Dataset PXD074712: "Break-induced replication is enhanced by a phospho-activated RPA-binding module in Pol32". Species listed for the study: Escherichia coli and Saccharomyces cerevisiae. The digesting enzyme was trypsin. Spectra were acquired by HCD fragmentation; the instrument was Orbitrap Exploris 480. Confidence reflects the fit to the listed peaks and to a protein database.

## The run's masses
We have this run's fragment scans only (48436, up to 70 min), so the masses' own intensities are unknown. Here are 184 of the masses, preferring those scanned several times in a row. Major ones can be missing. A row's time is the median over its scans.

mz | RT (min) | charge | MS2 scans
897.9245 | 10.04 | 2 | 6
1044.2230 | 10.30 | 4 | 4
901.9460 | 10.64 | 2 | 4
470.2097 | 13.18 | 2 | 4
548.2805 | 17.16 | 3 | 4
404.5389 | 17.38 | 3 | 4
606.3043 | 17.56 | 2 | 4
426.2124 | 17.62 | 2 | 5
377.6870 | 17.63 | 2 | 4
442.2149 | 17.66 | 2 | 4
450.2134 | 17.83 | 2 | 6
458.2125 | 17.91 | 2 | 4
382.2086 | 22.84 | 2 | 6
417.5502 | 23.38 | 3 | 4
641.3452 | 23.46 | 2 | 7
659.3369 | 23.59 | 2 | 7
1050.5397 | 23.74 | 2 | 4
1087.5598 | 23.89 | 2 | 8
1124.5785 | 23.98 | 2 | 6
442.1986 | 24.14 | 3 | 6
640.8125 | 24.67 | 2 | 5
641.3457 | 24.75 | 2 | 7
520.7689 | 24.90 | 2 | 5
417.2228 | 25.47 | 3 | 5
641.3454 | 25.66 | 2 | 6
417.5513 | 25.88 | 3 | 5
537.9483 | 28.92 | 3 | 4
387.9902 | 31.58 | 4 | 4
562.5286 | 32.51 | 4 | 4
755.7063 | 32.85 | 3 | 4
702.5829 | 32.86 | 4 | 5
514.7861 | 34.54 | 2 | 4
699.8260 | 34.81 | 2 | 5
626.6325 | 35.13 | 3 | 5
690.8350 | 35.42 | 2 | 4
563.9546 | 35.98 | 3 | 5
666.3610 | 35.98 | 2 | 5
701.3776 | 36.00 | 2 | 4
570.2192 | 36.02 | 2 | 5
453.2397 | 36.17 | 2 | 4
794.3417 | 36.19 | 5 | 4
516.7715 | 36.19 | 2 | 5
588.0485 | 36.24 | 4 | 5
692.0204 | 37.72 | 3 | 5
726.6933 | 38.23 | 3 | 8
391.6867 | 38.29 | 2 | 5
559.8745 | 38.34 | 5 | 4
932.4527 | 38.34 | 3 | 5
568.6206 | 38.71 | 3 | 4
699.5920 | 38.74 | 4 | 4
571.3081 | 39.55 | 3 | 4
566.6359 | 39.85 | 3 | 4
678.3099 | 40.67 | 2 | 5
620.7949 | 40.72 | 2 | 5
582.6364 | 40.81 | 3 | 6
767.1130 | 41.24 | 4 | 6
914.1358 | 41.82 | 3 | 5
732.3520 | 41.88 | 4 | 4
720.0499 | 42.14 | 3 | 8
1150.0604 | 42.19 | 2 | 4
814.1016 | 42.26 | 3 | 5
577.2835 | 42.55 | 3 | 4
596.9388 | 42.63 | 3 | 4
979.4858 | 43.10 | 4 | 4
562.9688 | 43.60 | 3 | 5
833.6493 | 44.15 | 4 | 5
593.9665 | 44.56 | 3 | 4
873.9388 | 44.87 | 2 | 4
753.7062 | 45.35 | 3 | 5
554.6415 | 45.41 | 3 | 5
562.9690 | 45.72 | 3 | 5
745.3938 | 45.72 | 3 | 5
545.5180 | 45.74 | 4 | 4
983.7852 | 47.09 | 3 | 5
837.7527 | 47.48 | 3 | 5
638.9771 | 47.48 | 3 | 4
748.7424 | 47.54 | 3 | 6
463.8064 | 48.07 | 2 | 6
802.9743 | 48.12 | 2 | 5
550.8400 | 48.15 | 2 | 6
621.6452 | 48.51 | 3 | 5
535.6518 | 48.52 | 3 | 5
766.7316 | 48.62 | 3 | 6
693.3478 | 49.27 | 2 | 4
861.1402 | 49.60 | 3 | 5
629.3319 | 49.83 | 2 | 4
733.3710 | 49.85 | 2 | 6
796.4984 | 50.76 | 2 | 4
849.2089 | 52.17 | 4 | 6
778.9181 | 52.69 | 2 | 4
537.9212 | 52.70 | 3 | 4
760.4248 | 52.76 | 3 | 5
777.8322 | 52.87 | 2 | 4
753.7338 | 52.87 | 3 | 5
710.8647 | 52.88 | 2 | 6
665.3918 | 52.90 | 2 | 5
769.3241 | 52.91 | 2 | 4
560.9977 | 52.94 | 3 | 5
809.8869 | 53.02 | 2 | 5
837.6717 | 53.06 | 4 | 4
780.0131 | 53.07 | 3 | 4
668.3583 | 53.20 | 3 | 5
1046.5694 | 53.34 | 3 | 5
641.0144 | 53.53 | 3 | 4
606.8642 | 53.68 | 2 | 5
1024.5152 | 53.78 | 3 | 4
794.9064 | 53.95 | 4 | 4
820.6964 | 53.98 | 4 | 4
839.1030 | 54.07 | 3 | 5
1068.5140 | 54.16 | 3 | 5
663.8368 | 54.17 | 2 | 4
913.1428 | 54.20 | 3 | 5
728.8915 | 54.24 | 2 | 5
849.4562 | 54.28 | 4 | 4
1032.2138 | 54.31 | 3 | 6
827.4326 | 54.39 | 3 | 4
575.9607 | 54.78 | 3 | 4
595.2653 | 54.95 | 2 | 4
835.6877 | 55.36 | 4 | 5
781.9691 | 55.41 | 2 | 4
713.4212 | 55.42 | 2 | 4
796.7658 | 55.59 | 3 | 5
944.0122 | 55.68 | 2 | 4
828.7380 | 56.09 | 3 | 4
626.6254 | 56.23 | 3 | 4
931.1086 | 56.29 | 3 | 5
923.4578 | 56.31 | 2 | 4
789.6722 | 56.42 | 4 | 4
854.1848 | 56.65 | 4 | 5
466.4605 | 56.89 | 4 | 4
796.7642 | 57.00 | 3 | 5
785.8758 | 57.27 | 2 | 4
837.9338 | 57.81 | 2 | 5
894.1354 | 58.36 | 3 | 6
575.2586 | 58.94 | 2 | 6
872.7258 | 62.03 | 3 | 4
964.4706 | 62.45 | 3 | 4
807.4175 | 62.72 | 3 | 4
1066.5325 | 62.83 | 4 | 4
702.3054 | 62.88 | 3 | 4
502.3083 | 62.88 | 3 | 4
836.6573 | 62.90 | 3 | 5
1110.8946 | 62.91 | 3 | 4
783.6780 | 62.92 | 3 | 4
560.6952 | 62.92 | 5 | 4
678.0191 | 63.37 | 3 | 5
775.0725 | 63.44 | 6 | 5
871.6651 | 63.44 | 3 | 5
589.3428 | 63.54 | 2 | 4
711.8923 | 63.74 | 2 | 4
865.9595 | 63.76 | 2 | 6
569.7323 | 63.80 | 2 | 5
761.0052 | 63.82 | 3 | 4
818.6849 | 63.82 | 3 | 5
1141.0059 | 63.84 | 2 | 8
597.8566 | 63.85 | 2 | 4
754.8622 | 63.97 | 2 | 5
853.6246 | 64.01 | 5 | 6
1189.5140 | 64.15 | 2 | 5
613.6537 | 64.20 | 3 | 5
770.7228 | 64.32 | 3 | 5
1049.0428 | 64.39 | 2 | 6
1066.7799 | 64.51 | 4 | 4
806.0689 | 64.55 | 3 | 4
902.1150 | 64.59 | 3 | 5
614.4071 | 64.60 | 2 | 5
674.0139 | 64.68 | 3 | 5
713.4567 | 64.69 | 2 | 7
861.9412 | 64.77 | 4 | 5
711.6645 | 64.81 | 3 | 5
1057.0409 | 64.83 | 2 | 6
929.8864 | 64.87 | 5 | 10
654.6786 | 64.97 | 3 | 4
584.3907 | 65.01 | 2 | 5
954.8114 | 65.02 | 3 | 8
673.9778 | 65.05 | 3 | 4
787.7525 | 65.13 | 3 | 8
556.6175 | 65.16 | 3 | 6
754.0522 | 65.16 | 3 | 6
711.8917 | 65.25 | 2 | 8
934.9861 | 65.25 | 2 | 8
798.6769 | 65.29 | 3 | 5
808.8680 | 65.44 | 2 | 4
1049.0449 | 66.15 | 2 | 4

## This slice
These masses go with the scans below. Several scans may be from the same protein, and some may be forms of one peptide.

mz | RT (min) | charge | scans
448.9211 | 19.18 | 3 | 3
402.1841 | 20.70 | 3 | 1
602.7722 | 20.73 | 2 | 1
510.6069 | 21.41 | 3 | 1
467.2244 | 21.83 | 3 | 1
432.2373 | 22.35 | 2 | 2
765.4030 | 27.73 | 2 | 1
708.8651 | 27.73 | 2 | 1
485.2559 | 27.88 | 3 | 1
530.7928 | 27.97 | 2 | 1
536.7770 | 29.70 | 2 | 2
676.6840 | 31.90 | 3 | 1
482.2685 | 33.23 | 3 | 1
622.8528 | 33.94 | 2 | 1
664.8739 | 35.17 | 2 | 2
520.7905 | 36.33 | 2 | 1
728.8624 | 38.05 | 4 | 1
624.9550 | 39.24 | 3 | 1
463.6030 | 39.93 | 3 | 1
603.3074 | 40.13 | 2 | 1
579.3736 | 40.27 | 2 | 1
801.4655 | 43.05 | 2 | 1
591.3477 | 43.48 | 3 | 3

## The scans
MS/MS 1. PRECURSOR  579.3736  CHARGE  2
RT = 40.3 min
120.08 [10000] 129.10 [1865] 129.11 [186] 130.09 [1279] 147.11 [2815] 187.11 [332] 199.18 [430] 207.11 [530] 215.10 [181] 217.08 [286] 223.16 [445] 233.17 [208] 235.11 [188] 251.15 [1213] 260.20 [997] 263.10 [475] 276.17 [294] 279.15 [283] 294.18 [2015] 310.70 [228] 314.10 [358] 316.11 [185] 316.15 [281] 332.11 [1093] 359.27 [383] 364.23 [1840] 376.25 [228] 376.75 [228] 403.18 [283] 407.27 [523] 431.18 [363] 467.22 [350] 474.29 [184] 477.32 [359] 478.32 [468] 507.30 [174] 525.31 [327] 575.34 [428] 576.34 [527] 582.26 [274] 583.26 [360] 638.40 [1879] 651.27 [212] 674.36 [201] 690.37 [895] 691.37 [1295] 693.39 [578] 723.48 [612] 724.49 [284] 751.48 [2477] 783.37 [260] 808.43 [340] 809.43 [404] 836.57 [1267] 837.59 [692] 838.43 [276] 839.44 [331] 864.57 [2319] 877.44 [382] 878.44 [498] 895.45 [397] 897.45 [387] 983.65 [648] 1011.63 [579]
Peptide call: RGIPTLLLFK
Chance of being right: 0.98
Source protein: Thioredoxin 1 (trxA, P0AA27)
Fragment assignments: {"F immonium": 120.08, "y1-H2O": 129.10, "a1": 129.11, "y1-NH3": 130.09, "y1": 147.11, "y2-H2O": 276.17, "y2": 294.18, "b6-H2O²⁺": 310.70, "b7²⁺": 376.25, "y3": 407.27, "b5-H2O": 507.30, "b5": 525.31, "b6": 638.40, "b7": 751.48, "a8": 836.57, "b8": 864.57, "b9": 1011.63}

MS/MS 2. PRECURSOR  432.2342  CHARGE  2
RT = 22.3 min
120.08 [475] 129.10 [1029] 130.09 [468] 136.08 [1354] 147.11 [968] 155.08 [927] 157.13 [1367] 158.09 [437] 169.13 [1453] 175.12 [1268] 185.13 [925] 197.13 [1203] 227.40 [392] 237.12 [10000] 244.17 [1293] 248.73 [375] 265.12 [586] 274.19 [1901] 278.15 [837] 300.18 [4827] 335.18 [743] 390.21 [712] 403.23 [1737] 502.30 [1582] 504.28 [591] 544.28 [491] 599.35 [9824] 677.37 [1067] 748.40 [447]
Peptide call: TYPVEVR
Chance of being right: 0.99
Source protein: ATP-dependent RNA helicase HrpA (hrpA, P43329)
Fragment assignments: {"Y immonium": 136.08, "y1-NH3": 158.09, "int(PV-CO)": 169.13, "y1": 175.12, "int(PV)": 197.13, "a2": 237.12, "b2": 265.12, "y2": 274.19, "y5²⁺": 300.18, "y3": 403.23, "y4": 502.30, "y5": 599.35}

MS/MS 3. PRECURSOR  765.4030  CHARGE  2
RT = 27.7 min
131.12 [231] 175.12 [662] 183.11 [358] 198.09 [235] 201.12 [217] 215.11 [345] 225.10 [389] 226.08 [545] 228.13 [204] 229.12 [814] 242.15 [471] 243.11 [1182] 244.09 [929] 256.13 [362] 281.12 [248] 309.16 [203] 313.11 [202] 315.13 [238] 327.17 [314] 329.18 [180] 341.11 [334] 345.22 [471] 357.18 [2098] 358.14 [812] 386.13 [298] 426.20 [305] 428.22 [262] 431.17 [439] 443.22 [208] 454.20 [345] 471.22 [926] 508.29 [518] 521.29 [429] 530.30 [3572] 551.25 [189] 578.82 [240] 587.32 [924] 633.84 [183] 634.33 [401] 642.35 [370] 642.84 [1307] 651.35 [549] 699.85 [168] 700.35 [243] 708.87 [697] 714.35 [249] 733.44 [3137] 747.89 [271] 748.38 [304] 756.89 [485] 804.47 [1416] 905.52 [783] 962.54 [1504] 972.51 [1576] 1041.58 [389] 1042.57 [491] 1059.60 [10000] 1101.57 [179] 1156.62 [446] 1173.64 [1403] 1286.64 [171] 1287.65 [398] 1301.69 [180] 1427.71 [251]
Peptide call: IDQNPGTAPKYGIR
Chance of being right: 0.90
Source protein: Thioredoxin 1 (trxA, P0AA27)
Fragment assignments: {"y1": 175.12, "a2": 201.12, "int(QN-CO)": 215.11, "b2": 229.12, "int(QN)": 243.11, "int(DQ)": 244.09, "int(PGT)": 256.13, "int(PGTA)": 327.17, "a3": 329.18, "y3": 345.22, "b3": 357.18, "int(DQN)": 358.14, "a4": 443.22, "b4-NH3": 454.20, "b4": 471.22, "y4": 508.29, "y10-H2O²⁺": 521.29, "y10²⁺": 530.30, "b5-NH3": 551.25, "y11²⁺": 587.32, "y12-H2O²⁺": 642.35, "y12-NH3²⁺": 642.84, "y12²⁺": 651.35, "y13-NH3²⁺": 700.35, "y13²⁺": 708.87, "y6": 733.44, "parent-NH3²⁺": 756.89, "y7": 804.47, "y8": 905.52, "y9": 962.54, "y10-H2O": 1041.58, "y10-NH3": 1042.57, "y10": 1059.60, "y11-NH3": 1156.62, "y11": 1173.64, "y12": 1301.69}

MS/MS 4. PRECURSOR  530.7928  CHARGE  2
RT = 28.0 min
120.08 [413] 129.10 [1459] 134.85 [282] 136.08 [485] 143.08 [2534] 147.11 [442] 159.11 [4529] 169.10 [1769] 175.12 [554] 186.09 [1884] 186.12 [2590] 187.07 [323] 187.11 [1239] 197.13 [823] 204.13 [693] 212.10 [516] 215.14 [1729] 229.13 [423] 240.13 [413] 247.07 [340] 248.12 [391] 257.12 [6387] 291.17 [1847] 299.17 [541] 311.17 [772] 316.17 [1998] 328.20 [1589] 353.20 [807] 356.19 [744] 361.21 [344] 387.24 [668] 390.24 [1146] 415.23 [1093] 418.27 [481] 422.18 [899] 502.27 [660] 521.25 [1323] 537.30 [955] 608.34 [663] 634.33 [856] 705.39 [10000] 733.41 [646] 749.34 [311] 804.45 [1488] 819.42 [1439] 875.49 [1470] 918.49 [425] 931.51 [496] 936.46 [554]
Peptide call: AANVPAFVSGK
Chance of being right: 0.99
Source protein: DNA-binding protein HU-alpha (hupA, P0ACF2)
Fragment assignments: {"F immonium": 120.08, "y1-H2O": 129.10, "b2": 143.08, "y1": 147.11, "int(PA)": 169.10, "int(AN)": 186.09, "y2-H2O": 186.12, "y2-NH3": 187.11, "int(VP)": 197.13, "y2": 204.13, "a3": 229.13, "b3": 257.12, "y3": 291.17, "int(NVP)": 311.17, "int(PAF)": 316.17, "a4": 328.20, "y7²⁺": 353.20, "b4": 356.19, "y4": 390.24, "int(VPAF)": 415.23, "int(PAFVS)": 502.27, "y5": 537.30, "y6": 608.34, "y7": 705.39}

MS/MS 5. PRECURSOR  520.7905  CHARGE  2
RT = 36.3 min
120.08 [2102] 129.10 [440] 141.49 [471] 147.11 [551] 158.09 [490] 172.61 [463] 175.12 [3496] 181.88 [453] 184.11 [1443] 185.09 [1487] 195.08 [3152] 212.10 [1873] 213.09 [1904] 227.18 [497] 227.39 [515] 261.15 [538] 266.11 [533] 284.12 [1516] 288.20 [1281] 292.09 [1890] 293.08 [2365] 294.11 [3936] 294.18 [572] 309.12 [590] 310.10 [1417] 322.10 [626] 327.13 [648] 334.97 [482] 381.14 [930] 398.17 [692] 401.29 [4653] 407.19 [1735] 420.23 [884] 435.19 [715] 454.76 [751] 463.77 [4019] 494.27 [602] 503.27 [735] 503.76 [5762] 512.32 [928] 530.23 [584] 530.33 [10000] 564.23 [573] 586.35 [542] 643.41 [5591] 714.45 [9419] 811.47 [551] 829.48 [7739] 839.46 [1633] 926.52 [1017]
Peptide call: NPDALELIR
Chance of being right: 0.99
Source protein: Argininosuccinate lyase (argH, Q8X730)
Fragment assignments: {"y1-NH3": 158.09, "y1": 175.12, "a2": 184.11, "int(PD-CO)": 185.09, "b2-NH3": 195.08, "b2": 212.10, "int(PD)": 213.09, "int(PDA)": 284.12, "y2": 288.20, "b3-H2O": 309.12, "b3-NH3": 310.10, "b3": 327.13, "b4-NH3": 381.14, "b4": 398.17, "y3": 401.29, "y8-H2O²⁺": 454.76, "y8²⁺": 463.77, "y4-H2O": 512.32, "y4": 530.33, "y5": 643.41, "y6": 714.45, "y7-H2O": 811.47, "y7": 829.48, "y8": 926.52}

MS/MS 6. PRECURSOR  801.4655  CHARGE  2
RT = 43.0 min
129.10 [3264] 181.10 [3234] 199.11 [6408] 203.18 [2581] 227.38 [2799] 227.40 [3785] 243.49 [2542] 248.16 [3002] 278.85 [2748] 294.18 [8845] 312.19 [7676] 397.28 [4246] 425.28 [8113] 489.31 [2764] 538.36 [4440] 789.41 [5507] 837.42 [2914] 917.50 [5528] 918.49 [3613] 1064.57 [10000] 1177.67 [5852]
Peptide call: PTLLLFKNGEVAATK
Chance of being right: 0.99
Source protein: Thioredoxin 1 (trxA, P0AA27)
Fragment assignments: {"y1-H2O": 129.10, "b2-H2O": 181.10, "b2": 199.11, "y2": 248.16, "b3-H2O": 294.18, "b3": 312.19, "a4": 397.28, "b4": 425.28, "b5": 538.36, "y8": 789.41, "y9": 917.50, "y10": 1064.57, "y11": 1177.67}

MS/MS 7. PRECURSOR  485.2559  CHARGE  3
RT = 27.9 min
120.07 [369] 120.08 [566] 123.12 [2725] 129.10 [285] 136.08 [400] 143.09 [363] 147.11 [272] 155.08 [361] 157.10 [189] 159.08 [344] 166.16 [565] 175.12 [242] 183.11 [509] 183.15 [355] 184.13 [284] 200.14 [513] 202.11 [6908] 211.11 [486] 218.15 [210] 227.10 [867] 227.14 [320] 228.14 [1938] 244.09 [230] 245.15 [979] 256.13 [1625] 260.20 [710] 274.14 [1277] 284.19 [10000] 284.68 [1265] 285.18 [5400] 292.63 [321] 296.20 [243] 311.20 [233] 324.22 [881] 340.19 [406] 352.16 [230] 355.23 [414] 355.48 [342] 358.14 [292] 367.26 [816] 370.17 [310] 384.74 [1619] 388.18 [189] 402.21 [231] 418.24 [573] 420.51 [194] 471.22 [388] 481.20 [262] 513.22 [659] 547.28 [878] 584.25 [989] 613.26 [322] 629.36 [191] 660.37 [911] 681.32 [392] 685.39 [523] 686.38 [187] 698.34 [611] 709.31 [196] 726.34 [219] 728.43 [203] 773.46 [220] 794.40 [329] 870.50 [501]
Peptide call: HFNNAPIIEVSGR
Chance of being right: 0.90
Source protein: ATP-dependent RNA helicase HrpA (hrpA, P43329)
Fragment assignments: {"F immonium": 120.08, "y1": 175.12, "b5²⁺": 292.63, "y4": 418.24, "b4": 513.22, "y5": 547.28, "b5": 584.25, "y6": 660.37, "b6": 681.32, "y7": 773.46, "b7": 794.40, "y8": 870.50}

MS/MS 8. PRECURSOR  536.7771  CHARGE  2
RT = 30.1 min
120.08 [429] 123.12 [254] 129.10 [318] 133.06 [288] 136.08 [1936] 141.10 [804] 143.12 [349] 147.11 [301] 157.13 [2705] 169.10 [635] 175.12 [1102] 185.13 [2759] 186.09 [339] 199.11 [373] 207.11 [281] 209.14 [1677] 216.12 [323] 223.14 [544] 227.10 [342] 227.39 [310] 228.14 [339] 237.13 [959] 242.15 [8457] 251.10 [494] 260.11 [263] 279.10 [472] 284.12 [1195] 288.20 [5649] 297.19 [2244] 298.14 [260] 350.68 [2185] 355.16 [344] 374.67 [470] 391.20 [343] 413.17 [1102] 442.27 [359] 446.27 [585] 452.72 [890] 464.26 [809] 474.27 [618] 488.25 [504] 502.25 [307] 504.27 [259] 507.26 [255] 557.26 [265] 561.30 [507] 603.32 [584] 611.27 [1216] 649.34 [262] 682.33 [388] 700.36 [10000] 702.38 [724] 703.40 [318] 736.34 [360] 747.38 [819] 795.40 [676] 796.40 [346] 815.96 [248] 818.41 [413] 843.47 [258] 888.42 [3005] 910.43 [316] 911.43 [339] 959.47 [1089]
Peptide call: LAGMPEADIR
Chance of being right: 0.99
Source protein: Cation efflux system protein CusB (cusB, Q8XEH9)
Fragment assignments: {"a2": 157.13, "y1": 175.12, "b2": 185.13, "int(PE-CO)": 199.11, "int(PE)": 227.10, "b3": 242.15, "int(AGM)": 260.11, "y2": 288.20, "int(PEA)": 298.14, "y6²⁺": 350.68, "int(PEAD)": 413.17, "y4": 474.27, "y5": 603.32, "y6": 700.36, "y8": 888.42, "y9": 959.47}
Probable second peptide in the scan: YDSFDSALR (2+, m/z 537.25): b2 279.10, y4 446.27, y5 561.30, y7 795.40, y8 910.43

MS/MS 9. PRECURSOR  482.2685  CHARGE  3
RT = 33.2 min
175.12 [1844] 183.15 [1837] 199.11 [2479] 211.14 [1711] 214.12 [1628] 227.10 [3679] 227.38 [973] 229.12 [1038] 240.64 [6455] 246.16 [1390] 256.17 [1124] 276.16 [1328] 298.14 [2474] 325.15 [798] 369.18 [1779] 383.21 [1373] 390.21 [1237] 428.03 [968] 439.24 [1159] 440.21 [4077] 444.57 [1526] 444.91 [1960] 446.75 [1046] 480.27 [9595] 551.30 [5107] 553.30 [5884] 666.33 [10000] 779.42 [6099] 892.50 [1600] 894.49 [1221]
Peptide call: LPEAAALLDAPHAR
Chance of being right: 0.99
Source protein: Hydroxymethylpyrimidine/phosphomethylpyrimidine kinase (thiD, P76422)
Fragment assignments: {"y1": 175.12, "a2": 183.15, "int(PE-CO)": 199.11, "b2": 211.14, "int(AAA)": 214.12, "int(PE)": 227.10, "int(LD)": 229.12, "y4²⁺": 240.64, "y2": 246.16, "int(AAL)": 256.17, "y5²⁺": 276.16, "int(PEAA)": 369.18, "y3": 383.21, "y7²⁺": 390.21, "int(PEAAA)": 440.21, "y13³⁺": 444.57, "y13³⁺ 13C": 444.91, "y8²⁺": 446.75, "y4": 480.27, "y5": 551.30, "b6": 553.30, "y6": 666.33, "y7": 779.42, "y8": 892.50, "b9": 894.49}

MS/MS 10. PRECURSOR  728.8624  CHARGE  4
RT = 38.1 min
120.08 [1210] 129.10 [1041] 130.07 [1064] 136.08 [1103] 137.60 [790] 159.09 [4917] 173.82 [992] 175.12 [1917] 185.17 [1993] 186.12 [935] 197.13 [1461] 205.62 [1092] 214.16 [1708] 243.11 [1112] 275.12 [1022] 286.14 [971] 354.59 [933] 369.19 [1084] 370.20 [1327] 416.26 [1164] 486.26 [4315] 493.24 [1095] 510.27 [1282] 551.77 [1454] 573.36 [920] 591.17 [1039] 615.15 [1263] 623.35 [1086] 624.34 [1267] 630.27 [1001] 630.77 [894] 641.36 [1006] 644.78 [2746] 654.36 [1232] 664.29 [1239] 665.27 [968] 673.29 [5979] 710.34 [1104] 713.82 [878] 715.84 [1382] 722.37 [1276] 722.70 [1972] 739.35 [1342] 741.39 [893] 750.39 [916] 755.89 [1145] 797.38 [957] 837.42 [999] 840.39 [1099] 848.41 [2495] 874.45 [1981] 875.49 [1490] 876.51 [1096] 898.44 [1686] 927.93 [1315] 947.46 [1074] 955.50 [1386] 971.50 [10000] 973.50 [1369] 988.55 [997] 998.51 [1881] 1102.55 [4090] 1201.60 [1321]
Peptide call: QLQSALVETAQNNQDAVMPGYTHLQR
Chance of being right: 0.90
Source protein: Argininosuccinate lyase (argH, Q8X730)
Fragment assignments: {"Y immonium": 136.08, "y1": 175.12, "a2": 214.16, "y3": 416.26, "y8²⁺": 486.26, "b5-H2O": 510.27, "y9²⁺": 551.77, "b6-H2O": 623.35, "b6-NH3": 624.34, "b6": 641.36, "y5": 654.36, "y23³⁺": 848.41, "y7": 874.45, "y16-NH3²⁺": 927.93, "y8": 971.50, "y9": 1102.55, "y10": 1201.60}

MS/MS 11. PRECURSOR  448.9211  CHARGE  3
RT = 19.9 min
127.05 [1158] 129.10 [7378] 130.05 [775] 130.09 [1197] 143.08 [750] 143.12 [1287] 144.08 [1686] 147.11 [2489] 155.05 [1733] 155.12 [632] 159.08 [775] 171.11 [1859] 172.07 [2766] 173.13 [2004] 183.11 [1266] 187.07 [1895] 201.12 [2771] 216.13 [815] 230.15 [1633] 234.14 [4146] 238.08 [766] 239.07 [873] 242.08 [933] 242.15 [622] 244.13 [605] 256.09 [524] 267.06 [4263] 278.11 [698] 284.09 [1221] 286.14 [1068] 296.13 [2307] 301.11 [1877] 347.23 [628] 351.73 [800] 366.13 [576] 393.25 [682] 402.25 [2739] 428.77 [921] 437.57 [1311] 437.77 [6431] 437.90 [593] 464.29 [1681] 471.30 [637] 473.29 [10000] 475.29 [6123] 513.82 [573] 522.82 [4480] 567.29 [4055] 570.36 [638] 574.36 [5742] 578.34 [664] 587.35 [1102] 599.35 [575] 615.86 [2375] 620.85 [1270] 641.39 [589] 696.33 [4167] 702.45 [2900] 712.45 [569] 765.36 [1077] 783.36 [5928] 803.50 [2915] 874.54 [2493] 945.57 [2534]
Peptide call: NGEVAATKVGALSK
Chance of being right: 0.99
Source protein: Thioredoxin 1 (trxA, P0AA27)
Fragment assignments: {"y1-H2O": 129.10, "y1-NH3": 130.09, "int(AA)": 143.08, "int(VA-CO)": 143.12, "a2": 144.08, "y1": 147.11, "b2-NH3": 155.05, "int(GE-CO)": 159.08, "int(VA)": 171.11, "b2": 172.07, "int(GE)": 187.07, "y4-NH3²⁺": 201.12, "y2-H2O": 216.13, "int(TK)": 230.15, "y2": 234.14, "int(VAA)": 242.15, "int(AAT)": 244.13, "b3-NH3": 284.09, "int(GEV)": 286.14, "b3": 301.11, "y3": 347.23, "y7²⁺": 351.73, "y8-H2O²⁺": 393.25, "y8²⁺": 402.25, "y9-H2O²⁺": 428.77, "y9²⁺": 437.77, "y10-H2O²⁺": 464.29, "y10²⁺": 473.29, "y5": 475.29, "y11-H2O²⁺": 513.82, "y11²⁺": 522.82, "y6": 574.36, "y12-H2O²⁺": 578.34, "y12²⁺": 587.35, "y13²⁺": 615.86, "y7": 702.45, "y8": 803.50, "y9": 874.54, "y10": 945.57}

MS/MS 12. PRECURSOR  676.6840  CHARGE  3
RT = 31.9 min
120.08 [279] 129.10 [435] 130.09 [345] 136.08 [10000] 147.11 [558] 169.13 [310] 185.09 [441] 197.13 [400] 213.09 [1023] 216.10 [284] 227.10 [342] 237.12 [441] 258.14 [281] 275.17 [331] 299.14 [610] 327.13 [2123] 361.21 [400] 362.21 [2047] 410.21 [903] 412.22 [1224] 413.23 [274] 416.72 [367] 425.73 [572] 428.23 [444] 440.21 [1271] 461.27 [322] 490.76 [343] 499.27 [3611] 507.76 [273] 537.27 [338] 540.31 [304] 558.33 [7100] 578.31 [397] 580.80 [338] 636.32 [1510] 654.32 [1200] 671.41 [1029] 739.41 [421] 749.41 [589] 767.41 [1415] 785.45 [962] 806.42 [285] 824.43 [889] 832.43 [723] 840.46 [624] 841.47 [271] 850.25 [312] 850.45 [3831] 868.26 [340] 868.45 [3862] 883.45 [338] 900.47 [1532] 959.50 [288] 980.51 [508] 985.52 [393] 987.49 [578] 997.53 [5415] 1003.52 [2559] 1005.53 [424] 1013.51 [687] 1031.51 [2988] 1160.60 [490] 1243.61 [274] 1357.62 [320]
Peptide call: EAARPEITYPDNLPVSQK
Chance of being right: 0.99
Source protein: ATP-dependent RNA helicase HrpA (hrpA, P43329)
Fragment assignments: {"y1-H2O": 129.10, "y1-NH3": 130.09, "Y immonium": 136.08, "y1": 147.11, "int(PV-CO)": 169.13, "int(PD-CO)": 185.09, "int(PV)": 197.13, "int(PD)": 213.09, "int(SQ)": 216.10, "int(PE)": 227.10, "y2-NH3": 258.14, "y2": 275.17, "int(PDN)": 327.13, "y3": 362.21, "b4-H2O": 410.21, "int(PVSQ)": 412.22, "b8-H2O²⁺": 425.73, "b4": 428.23, "int(PDNL)": 440.21, "y4": 461.27, "y9-NH3²⁺": 490.76, "y9²⁺": 499.27, "b9-NH3²⁺": 507.76, "y5-H2O": 540.31, "y5": 558.33, "y10²⁺": 580.80, "b6-H2O": 636.32, "b6": 654.32, "y6": 671.41, "a7": 739.41, "b7-H2O": 749.41, "b7": 767.41, "y7": 785.45, "a8": 840.46, "b8-H2O": 850.45, "b8": 868.45, "y8-NH3": 883.45, "y8": 900.47, "y9-NH3": 980.51, "y9": 997.53, "a9": 1003.52, "b9-H2O": 1013.51, "b9": 1031.51, "y10": 1160.60, "b11": 1243.61, "b12": 1357.62}

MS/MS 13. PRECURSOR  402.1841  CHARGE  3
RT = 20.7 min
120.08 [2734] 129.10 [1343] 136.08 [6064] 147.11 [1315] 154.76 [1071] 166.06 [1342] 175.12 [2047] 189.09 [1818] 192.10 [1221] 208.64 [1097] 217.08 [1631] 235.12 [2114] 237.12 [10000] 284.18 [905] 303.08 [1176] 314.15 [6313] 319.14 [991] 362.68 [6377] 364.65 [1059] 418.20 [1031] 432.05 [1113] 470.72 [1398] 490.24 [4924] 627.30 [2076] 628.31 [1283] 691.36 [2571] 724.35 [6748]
Peptide call: TYSEPHWER
Chance of being right: 0.99
Source protein: ATP-dependent RNA helicase HrpA (hrpA, P43329)
Fragment assignments: {"Y immonium": 136.08, "y1": 175.12, "int(SE-CO)": 189.09, "int(SE)": 217.08, "int(PH)": 235.12, "a2": 237.12, "y4²⁺": 314.15, "y5²⁺": 362.68, "y6-H2O²⁺": 418.20, "y3": 490.24, "y4": 627.30, "y5": 724.35}

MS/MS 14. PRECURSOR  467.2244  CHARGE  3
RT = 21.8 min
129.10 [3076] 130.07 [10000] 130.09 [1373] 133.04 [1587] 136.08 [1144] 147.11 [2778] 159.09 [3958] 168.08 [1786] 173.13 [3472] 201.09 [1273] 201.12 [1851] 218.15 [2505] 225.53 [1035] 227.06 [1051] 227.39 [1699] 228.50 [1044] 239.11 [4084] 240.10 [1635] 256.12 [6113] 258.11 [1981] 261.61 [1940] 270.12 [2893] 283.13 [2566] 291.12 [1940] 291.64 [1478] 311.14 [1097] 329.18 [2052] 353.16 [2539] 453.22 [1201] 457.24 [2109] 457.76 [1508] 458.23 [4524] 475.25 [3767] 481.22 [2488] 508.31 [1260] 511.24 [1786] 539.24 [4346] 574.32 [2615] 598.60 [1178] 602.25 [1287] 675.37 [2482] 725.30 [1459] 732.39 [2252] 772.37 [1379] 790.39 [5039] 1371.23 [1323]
Peptide call: HTNWADTVQEAK
Chance of being right: 0.99
Source protein: Hydroxymethylpyrimidine/phosphomethylpyrimidine kinase (thiD, P76422)
Fragment assignments: {"y1-H2O": 129.10, "y1-NH3": 130.09, "y1": 147.11, "W immonium": 159.09, "int(EA)": 201.09, "y2-NH3": 201.12, "y2": 218.15, "b2": 239.11, "int(QE-H2O)": 240.10, "int(QE)": 258.11, "b4-NH3²⁺": 261.61, "b4²⁺": 270.12, "y3-H2O": 329.18, "b3": 353.16, "y4-H2O": 457.24, "y4-NH3": 458.23, "y4": 475.25, "a4": 511.24, "b4": 539.24, "y5": 574.32, "y6": 675.37, "b6": 725.30, "y7": 790.39}

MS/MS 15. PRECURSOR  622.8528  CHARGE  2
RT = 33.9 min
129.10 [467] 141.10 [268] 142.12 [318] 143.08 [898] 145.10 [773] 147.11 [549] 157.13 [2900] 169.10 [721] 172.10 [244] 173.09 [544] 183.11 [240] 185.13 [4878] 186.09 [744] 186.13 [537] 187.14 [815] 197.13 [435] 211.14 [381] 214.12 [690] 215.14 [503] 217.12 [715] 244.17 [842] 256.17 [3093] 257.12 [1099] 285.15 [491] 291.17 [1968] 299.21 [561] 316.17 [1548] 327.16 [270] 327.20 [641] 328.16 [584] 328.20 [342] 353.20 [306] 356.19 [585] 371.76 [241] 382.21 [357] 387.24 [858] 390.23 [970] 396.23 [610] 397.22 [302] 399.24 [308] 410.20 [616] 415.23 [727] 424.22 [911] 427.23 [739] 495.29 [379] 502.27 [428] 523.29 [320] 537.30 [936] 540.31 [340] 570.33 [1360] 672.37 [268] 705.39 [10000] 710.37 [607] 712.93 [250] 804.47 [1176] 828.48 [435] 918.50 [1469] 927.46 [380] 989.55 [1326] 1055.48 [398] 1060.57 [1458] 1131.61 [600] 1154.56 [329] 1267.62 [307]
Compared with scan 4, this peptide measures about 184.12 Da heavier. Shared peaks include scan 4's y1, y3, y4, y5, y7 and y7²⁺. Shifted by that mass: that scan's b2 to 327.20 (b4 here), b4 to 540.31 (b6 here).
Peptide call: IAAANVPAFVSGK
Chance of being right: 0.99
Source protein: DNA-binding protein HU-alpha (hupA, P0ACF2)
Fragment assignments: {"y1-H2O": 129.10, "int(PA-CO)": 141.10, "int(AA)": 143.08, "y1": 147.11, "a2": 157.13, "int(PA)": 169.10, "b2": 185.13, "int(AN)": 186.09, "y2-H2O": 186.13, "int(VP)": 197.13, "int(NV)": 214.12, "b3": 256.17, "int(AAN)": 257.12, "int(ANV)": 285.15, "y3": 291.17, "a4": 299.21, "int(PAF)": 316.17, "b4": 327.20, "int(AAAN)": 328.16, "y7²⁺": 353.20, "int(AANV)": 356.19, "int(ANVP)": 382.21, "y4": 390.23, "int(VPAF)": 415.23, "b5-NH3": 424.22, "int(PAFVS)": 502.27, "b6-NH3": 523.29, "y5": 537.30, "b6": 540.31, "y7": 705.39, "y8": 804.47, "y9": 918.50, "y10": 989.55, "y11": 1060.57, "y12": 1131.61}

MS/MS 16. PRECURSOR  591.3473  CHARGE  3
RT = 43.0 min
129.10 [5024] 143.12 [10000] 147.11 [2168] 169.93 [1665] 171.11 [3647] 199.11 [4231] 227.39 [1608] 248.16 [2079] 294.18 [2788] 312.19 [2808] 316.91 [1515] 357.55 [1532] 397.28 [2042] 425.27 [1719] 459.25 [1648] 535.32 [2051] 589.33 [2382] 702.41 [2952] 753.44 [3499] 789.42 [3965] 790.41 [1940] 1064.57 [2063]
Against scan 6, the neutral mass is about 170.10 Da heavier. Shared peaks include scan 6's y2, y8 and y10.
Peptide call: GIPTLLLFKNGEVAATK
Chance of being right: 0.99
Source protein: Thioredoxin 1 (trxA, P0AA27)
Fragment assignments: {"y1-H2O": 129.10, "a2": 143.12, "y1": 147.11, "b2": 171.11, "int(PT)": 199.11, "y2": 248.16, "int(IPT-H2O)": 294.18, "int(IPT)": 312.19, "int(IPTL)": 425.27, "y9²⁺": 459.25, "y11²⁺": 589.33, "y13²⁺": 702.41, "y8": 789.42, "y10": 1064.57}

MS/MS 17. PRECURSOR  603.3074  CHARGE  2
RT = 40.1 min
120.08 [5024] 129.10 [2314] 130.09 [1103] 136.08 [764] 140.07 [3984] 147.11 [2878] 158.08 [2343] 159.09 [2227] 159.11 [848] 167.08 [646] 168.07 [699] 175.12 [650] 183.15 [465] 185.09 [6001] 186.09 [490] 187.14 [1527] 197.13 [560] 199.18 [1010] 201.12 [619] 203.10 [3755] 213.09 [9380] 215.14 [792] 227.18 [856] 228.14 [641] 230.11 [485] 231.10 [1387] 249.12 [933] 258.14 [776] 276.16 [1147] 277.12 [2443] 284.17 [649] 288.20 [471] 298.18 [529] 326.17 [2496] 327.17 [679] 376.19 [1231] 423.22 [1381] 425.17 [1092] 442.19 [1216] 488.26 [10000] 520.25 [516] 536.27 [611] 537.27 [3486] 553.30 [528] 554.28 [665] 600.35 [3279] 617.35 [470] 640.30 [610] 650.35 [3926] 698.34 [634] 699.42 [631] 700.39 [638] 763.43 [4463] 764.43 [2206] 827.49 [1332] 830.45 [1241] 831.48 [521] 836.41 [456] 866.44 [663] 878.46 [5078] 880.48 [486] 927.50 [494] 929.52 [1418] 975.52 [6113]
Peptide call: ETPDLLNFEK
Chance of being right: 0.99
Source protein: ATP-dependent RNA helicase HrpA (hrpA, P43329)
Fragment assignments: {"F immonium": 120.08, "y1-H2O": 129.10, "y1-NH3": 130.09, "y1": 147.11, "int(LL-CO)": 199.18, "a2": 203.10, "b2-H2O": 213.09, "int(LL)": 227.18, "int(LN)": 228.14, "b2": 231.10, "y2-H2O": 258.14, "y2": 276.16, "int(PDL)": 326.17, "y3": 423.22, "b4-H2O": 425.17, "y8²⁺": 488.26, "y4-NH3": 520.25, "y4": 537.27, "y5": 650.35, "y6": 763.43, "y7": 878.46, "y8": 975.52}
Probable second peptide in the scan: FEVMVPGGTLR (2+, m/z 603.32): y1 175.12, b2 277.12, y2 288.20, b3 376.19, y6 600.35, y7 699.42, y8 830.45, y9 929.52

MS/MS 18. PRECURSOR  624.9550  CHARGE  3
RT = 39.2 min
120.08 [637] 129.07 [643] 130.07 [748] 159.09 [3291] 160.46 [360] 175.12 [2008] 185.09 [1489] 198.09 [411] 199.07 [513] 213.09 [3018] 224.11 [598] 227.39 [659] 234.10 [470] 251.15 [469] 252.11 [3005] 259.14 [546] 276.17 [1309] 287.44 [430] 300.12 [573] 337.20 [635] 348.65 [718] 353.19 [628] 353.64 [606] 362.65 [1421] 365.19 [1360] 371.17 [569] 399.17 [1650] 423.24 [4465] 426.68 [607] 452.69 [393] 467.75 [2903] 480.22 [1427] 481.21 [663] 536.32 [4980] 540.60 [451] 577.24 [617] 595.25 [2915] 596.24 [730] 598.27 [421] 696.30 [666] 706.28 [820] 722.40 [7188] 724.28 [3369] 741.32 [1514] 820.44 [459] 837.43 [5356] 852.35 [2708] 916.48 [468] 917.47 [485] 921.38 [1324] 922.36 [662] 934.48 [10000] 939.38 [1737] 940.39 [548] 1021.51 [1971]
Peptide call: GGHLDDEQSPDWLFTR
Chance of being right: 0.99
Source protein: Hydroxymethylpyrimidine/phosphomethylpyrimidine kinase (thiD, P76422)
Fragment assignments: {"F immonium": 120.08, "W immonium": 159.09, "y1": 175.12, "int(SP)": 185.09, "int(PD)": 213.09, "a3": 224.11, "b3-H2O": 234.10, "int(HL)": 251.15, "b3": 252.11, "y2-NH3": 259.14, "y2": 276.17, "int(SPD)": 300.12, "a4": 337.20, "y5-NH3²⁺": 353.19, "b7-H2O²⁺": 353.64, "b7²⁺": 362.65, "b4": 365.19, "int(PDW)": 399.17, "y3": 423.24, "b8²⁺": 426.68, "y7²⁺": 467.75, "b5": 480.22, "y4": 536.32, "b6-H2O": 577.24, "b6": 595.25, "a7": 696.30, "b7-H2O": 706.28, "y5": 722.40, "b7": 724.28, "y6": 837.43, "b8": 852.35, "y7-H2O": 916.48, "b9-H2O": 921.38, "b9-NH3": 922.36, "y7": 934.48, "b9": 939.38, "y8": 1021.51}

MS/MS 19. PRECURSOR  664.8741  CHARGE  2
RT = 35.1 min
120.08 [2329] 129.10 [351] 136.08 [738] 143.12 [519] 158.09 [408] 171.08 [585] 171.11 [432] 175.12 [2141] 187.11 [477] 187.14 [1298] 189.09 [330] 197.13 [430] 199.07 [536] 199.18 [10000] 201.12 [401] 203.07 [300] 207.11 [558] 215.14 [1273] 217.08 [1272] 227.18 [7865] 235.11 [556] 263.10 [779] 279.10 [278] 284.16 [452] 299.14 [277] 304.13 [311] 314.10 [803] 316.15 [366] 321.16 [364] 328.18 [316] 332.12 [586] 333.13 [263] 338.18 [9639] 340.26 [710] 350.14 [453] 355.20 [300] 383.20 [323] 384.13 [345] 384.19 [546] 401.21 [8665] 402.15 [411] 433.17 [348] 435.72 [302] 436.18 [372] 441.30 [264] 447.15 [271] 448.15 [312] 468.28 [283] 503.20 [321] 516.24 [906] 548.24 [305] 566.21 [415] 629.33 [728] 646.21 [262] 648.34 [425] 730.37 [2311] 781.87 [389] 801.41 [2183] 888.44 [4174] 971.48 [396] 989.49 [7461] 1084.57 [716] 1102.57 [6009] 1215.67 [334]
Peptide call: IIITSATIDPER
Chance of being right: 0.99
Source protein: ATP-dependent RNA helicase HrpA (hrpA, P43329)
Fragment assignments: {"y1-NH3": 158.09, "int(TS-H2O)": 171.08, "y1": 175.12, "int(IT-CO)": 187.14, "int(TS)": 189.09, "int(IT-H2O)": 197.13, "a2": 199.18, "int(IT)": 215.14, "b2": 227.18, "b3": 340.26, "y3-H2O": 383.20, "y3-NH3": 384.19, "y3": 401.21, "y8-H2O²⁺": 435.72, "b4": 441.30, "y4": 516.24, "y5": 629.33, "y6": 730.37, "y7": 801.41, "y8": 888.44, "y9-H2O": 971.48, "y9": 989.49, "y10-H2O": 1084.57, "y10": 1102.57, "y11": 1215.67}

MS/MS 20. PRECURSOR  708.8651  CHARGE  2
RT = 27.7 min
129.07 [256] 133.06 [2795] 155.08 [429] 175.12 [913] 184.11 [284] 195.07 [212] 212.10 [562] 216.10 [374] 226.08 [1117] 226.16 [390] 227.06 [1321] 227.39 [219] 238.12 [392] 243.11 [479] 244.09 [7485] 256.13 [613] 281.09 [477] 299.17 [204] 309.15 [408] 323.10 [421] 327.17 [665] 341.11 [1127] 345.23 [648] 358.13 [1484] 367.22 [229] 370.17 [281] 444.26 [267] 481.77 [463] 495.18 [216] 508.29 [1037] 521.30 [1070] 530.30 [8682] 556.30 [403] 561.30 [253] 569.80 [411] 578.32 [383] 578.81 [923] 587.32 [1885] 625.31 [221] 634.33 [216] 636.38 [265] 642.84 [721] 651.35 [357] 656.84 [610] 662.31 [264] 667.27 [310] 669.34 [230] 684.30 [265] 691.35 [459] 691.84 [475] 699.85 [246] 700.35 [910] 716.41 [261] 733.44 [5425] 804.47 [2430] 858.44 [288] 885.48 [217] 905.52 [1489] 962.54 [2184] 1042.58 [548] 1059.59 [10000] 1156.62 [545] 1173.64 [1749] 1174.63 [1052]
Relative to scan 3, the neutral mass is about 113.08 Da lighter. Recurring here: that scan's y7, y8, y9, y10, y10²⁺, y11, y11²⁺ and y12²⁺. Moved by the same mass: scan 3's b4 to 358.13 (b3 here).
Peptide call: DQNPGTAPKYGIR
Chance of being right: 0.99
Source protein: Thioredoxin 1 (trxA, P0AA27)
Fragment assignments: {"int(PG)": 155.08, "y1": 175.12, "int(NP-CO)": 184.11, "int(NP)": 212.10, "a2": 216.10, "b2-H2O": 226.08, "int(PK)": 226.16, "b2-NH3": 227.06, "int(PGT-H2O)": 238.12, "int(QN)": 243.11, "b2": 244.09, "int(PGT)": 256.13, "int(PGTA)": 327.17, "b3-NH3": 341.11, "y3": 345.23, "b3": 358.13, "y6²⁺": 367.22, "int(NPGT)": 370.17, "y8-H2O²⁺": 444.26, "y9²⁺": 481.77, "b5-NH3": 495.18, "y4": 508.29, "y10-H2O²⁺": 521.30, "y10²⁺": 530.30, "y11-H2O²⁺": 578.32, "y11-NH3²⁺": 578.81, "y11²⁺": 587.32, "y5": 636.38, "y12-NH3²⁺": 642.84, "y12²⁺": 651.35, "b7-NH3": 667.27, "b7": 684.30, "parent-H2O²⁺": 699.85, "parent-NH3²⁺": 700.35, "y6-NH3": 716.41, "y6": 733.44, "y7": 804.47, "y8": 905.52, "y9": 962.54, "y10": 1059.59, "y11-NH3": 1156.62, "y11": 1173.64}

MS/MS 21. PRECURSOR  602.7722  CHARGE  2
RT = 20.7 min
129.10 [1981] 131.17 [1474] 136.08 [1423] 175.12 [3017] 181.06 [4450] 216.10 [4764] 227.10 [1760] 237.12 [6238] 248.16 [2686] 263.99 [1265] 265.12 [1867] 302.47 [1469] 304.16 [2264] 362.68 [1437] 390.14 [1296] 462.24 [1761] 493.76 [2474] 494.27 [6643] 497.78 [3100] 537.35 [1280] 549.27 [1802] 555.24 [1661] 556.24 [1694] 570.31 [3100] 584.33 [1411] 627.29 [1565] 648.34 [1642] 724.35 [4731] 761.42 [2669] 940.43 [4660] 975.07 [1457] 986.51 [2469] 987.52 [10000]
Same neutral mass as scan 13, at another charge and at about the same time. Shared peaks include that scan's y1, y5 and y5²⁺.
Peptide call: TYSEPHWER
Chance of being right: 0.95
Source protein: ATP-dependent RNA helicase HrpA (hrpA, P43329)
Fragment assignments: {"Y immonium": 136.08, "y1": 175.12, "a2": 237.12, "b2": 265.12, "y2": 304.16, "y5²⁺": 362.68, "y5": 724.35, "y7": 940.43}

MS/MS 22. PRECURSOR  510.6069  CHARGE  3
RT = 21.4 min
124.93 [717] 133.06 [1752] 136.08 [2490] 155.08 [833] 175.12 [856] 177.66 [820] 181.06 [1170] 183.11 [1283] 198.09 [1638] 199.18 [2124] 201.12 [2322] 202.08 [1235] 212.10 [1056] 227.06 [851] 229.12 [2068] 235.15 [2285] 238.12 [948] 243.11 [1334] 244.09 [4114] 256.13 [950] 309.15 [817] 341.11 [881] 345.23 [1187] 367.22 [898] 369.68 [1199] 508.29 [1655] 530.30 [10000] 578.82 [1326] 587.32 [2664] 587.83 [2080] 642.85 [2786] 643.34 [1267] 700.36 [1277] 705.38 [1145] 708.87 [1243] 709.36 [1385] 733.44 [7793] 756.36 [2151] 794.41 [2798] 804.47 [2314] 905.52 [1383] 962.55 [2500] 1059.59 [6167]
Same neutral mass as scan 3, at another charge, but 6 min earlier. The peaks in common include that scan's y4, y6, y7, y8, y9, y10, y10²⁺ and y11²⁺.
Peptide call: IDQNPGTAPKYGIR
Chance of being right: 0.99
Source protein: Thioredoxin 1 (trxA, P0AA27)
Fragment assignments: {"Y immonium": 136.08, "int(PG)": 155.08, "y1": 175.12, "a2": 201.12, "int(NP)": 212.10, "b2": 229.12, "int(PGT-H2O)": 238.12, "int(QN)": 243.11, "int(DQ)": 244.09, "int(PGT)": 256.13, "y3": 345.23, "y6²⁺": 367.22, "y4": 508.29, "y10²⁺": 530.30, "y11²⁺": 587.32, "y6": 733.44, "y7": 804.47, "y8": 905.52, "y9": 962.55, "y10": 1059.59}

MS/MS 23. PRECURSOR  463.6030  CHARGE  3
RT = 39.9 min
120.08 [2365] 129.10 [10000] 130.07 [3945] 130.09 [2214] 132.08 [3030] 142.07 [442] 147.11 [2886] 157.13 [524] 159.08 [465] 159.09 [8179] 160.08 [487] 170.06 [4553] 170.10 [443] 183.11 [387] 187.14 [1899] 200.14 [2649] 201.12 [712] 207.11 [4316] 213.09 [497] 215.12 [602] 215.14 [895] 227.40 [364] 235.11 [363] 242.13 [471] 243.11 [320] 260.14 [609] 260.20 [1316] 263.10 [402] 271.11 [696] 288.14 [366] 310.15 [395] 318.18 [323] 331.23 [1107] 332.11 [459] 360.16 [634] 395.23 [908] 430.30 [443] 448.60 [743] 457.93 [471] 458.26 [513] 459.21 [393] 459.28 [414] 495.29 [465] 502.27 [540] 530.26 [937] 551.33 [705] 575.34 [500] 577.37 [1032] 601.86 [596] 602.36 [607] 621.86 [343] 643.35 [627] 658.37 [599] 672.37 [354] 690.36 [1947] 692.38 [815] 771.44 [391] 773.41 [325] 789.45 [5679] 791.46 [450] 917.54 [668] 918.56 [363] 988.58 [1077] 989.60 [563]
Peptide call: WTLAKPDFVALK
Chance of being right: 0.99
Source protein: Trehalose-6-phosphate hydrolase (treC, P28904)
Fragment assignments: {"F immonium": 120.08, "y1-H2O": 129.10, "y1-NH3": 130.09, "y1": 147.11, "W immonium": 159.09, "a2": 260.14, "y2": 260.20, "b2": 288.14, "int(FVA)": 318.18, "y3": 331.23, "int(PDF)": 360.16, "y7²⁺": 395.23, "y4": 430.30, "parent-NH3³⁺": 457.93, "y8²⁺": 459.28, "int(PDFVA)": 530.26, "y10²⁺": 551.33, "y5": 577.37, "y11²⁺": 601.86, "y11²⁺ 13C": 602.36, "b11²⁺": 621.86, "int(PDFVAL)": 643.35, "y6": 692.38, "y7-H2O": 771.44, "y7": 789.45, "y8": 917.54, "y9": 988.58}

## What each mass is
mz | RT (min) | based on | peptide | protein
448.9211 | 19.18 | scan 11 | NGEVAATKVGALSK | trxA
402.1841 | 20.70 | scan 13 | TYSEPHWER | hrpA
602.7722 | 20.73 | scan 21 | TYSEPHWER | hrpA
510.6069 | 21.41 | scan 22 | IDQNPGTAPKYGIR | trxA
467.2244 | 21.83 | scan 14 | HTNWADTVQEAK | thiD
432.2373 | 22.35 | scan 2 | TYPVEVR | hrpA
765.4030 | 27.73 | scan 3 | IDQNPGTAPKYGIR | trxA
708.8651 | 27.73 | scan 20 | DQNPGTAPKYGIR | trxA
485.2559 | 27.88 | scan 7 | HFNNAPIIEVSGR | hrpA
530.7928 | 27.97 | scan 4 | AANVPAFVSGK | hupA
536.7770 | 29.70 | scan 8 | LAGMPEADIR | cusB
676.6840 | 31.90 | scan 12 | EAARPEITYPDNLPVSQK | hrpA
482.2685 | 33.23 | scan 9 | LPEAAALLDAPHAR | thiD
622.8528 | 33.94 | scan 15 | IAAANVPAFVSGK | hupA
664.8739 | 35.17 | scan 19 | IIITSATIDPER | hrpA
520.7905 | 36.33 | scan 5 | NPDALELIR | argH
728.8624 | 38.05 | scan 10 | QLQSALVETAQNNQDAVMPGYTHLQR | argH
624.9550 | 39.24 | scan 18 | GGHLDDEQSPDWLFTR | thiD
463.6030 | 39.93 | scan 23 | WTLAKPDFVALK | treC
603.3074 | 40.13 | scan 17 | ETPDLLNFEK | hrpA
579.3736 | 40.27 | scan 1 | RGIPTLLLFK | trxA
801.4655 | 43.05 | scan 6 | PTLLLFKNGEVAATK | trxA
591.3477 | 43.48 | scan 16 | GIPTLLLFKNGEVAATK | trxA

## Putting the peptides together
- Scans 1, 3, 6, 11, 16, 20 and 22: 6 peptides of Thioredoxin 1 (trxA, P0AA27). These scans cover residues 61-97 of its 109 residues.
- Scans 2, 7, 12, 13, 17, 19 and 21: 6 peptides of ATP-dependent RNA helicase HrpA (hrpA, P43329). These scans cover residues 65-82, 225-236, 240-259, 703-711 and 823-832 of its 1300 residues.
- Scans 4 and 15: 2 peptides of DNA-binding protein HU-alpha (hupA, P0ACF2). These scans cover residues 71-83 of its 90 residues.
- Scans 5 and 10: 2 peptides of Argininosuccinate lyase (argH, Q8X730). These scans cover residues 134-159 and 285-293 of its 457 residues.
- Scans 9, 14 and 18: 3 peptides of Hydroxymethylpyrimidine/phosphomethylpyrimidine kinase (thiD, P76422). These scans cover residues 140-153, 177-192 and 226-237 of its 266 residues.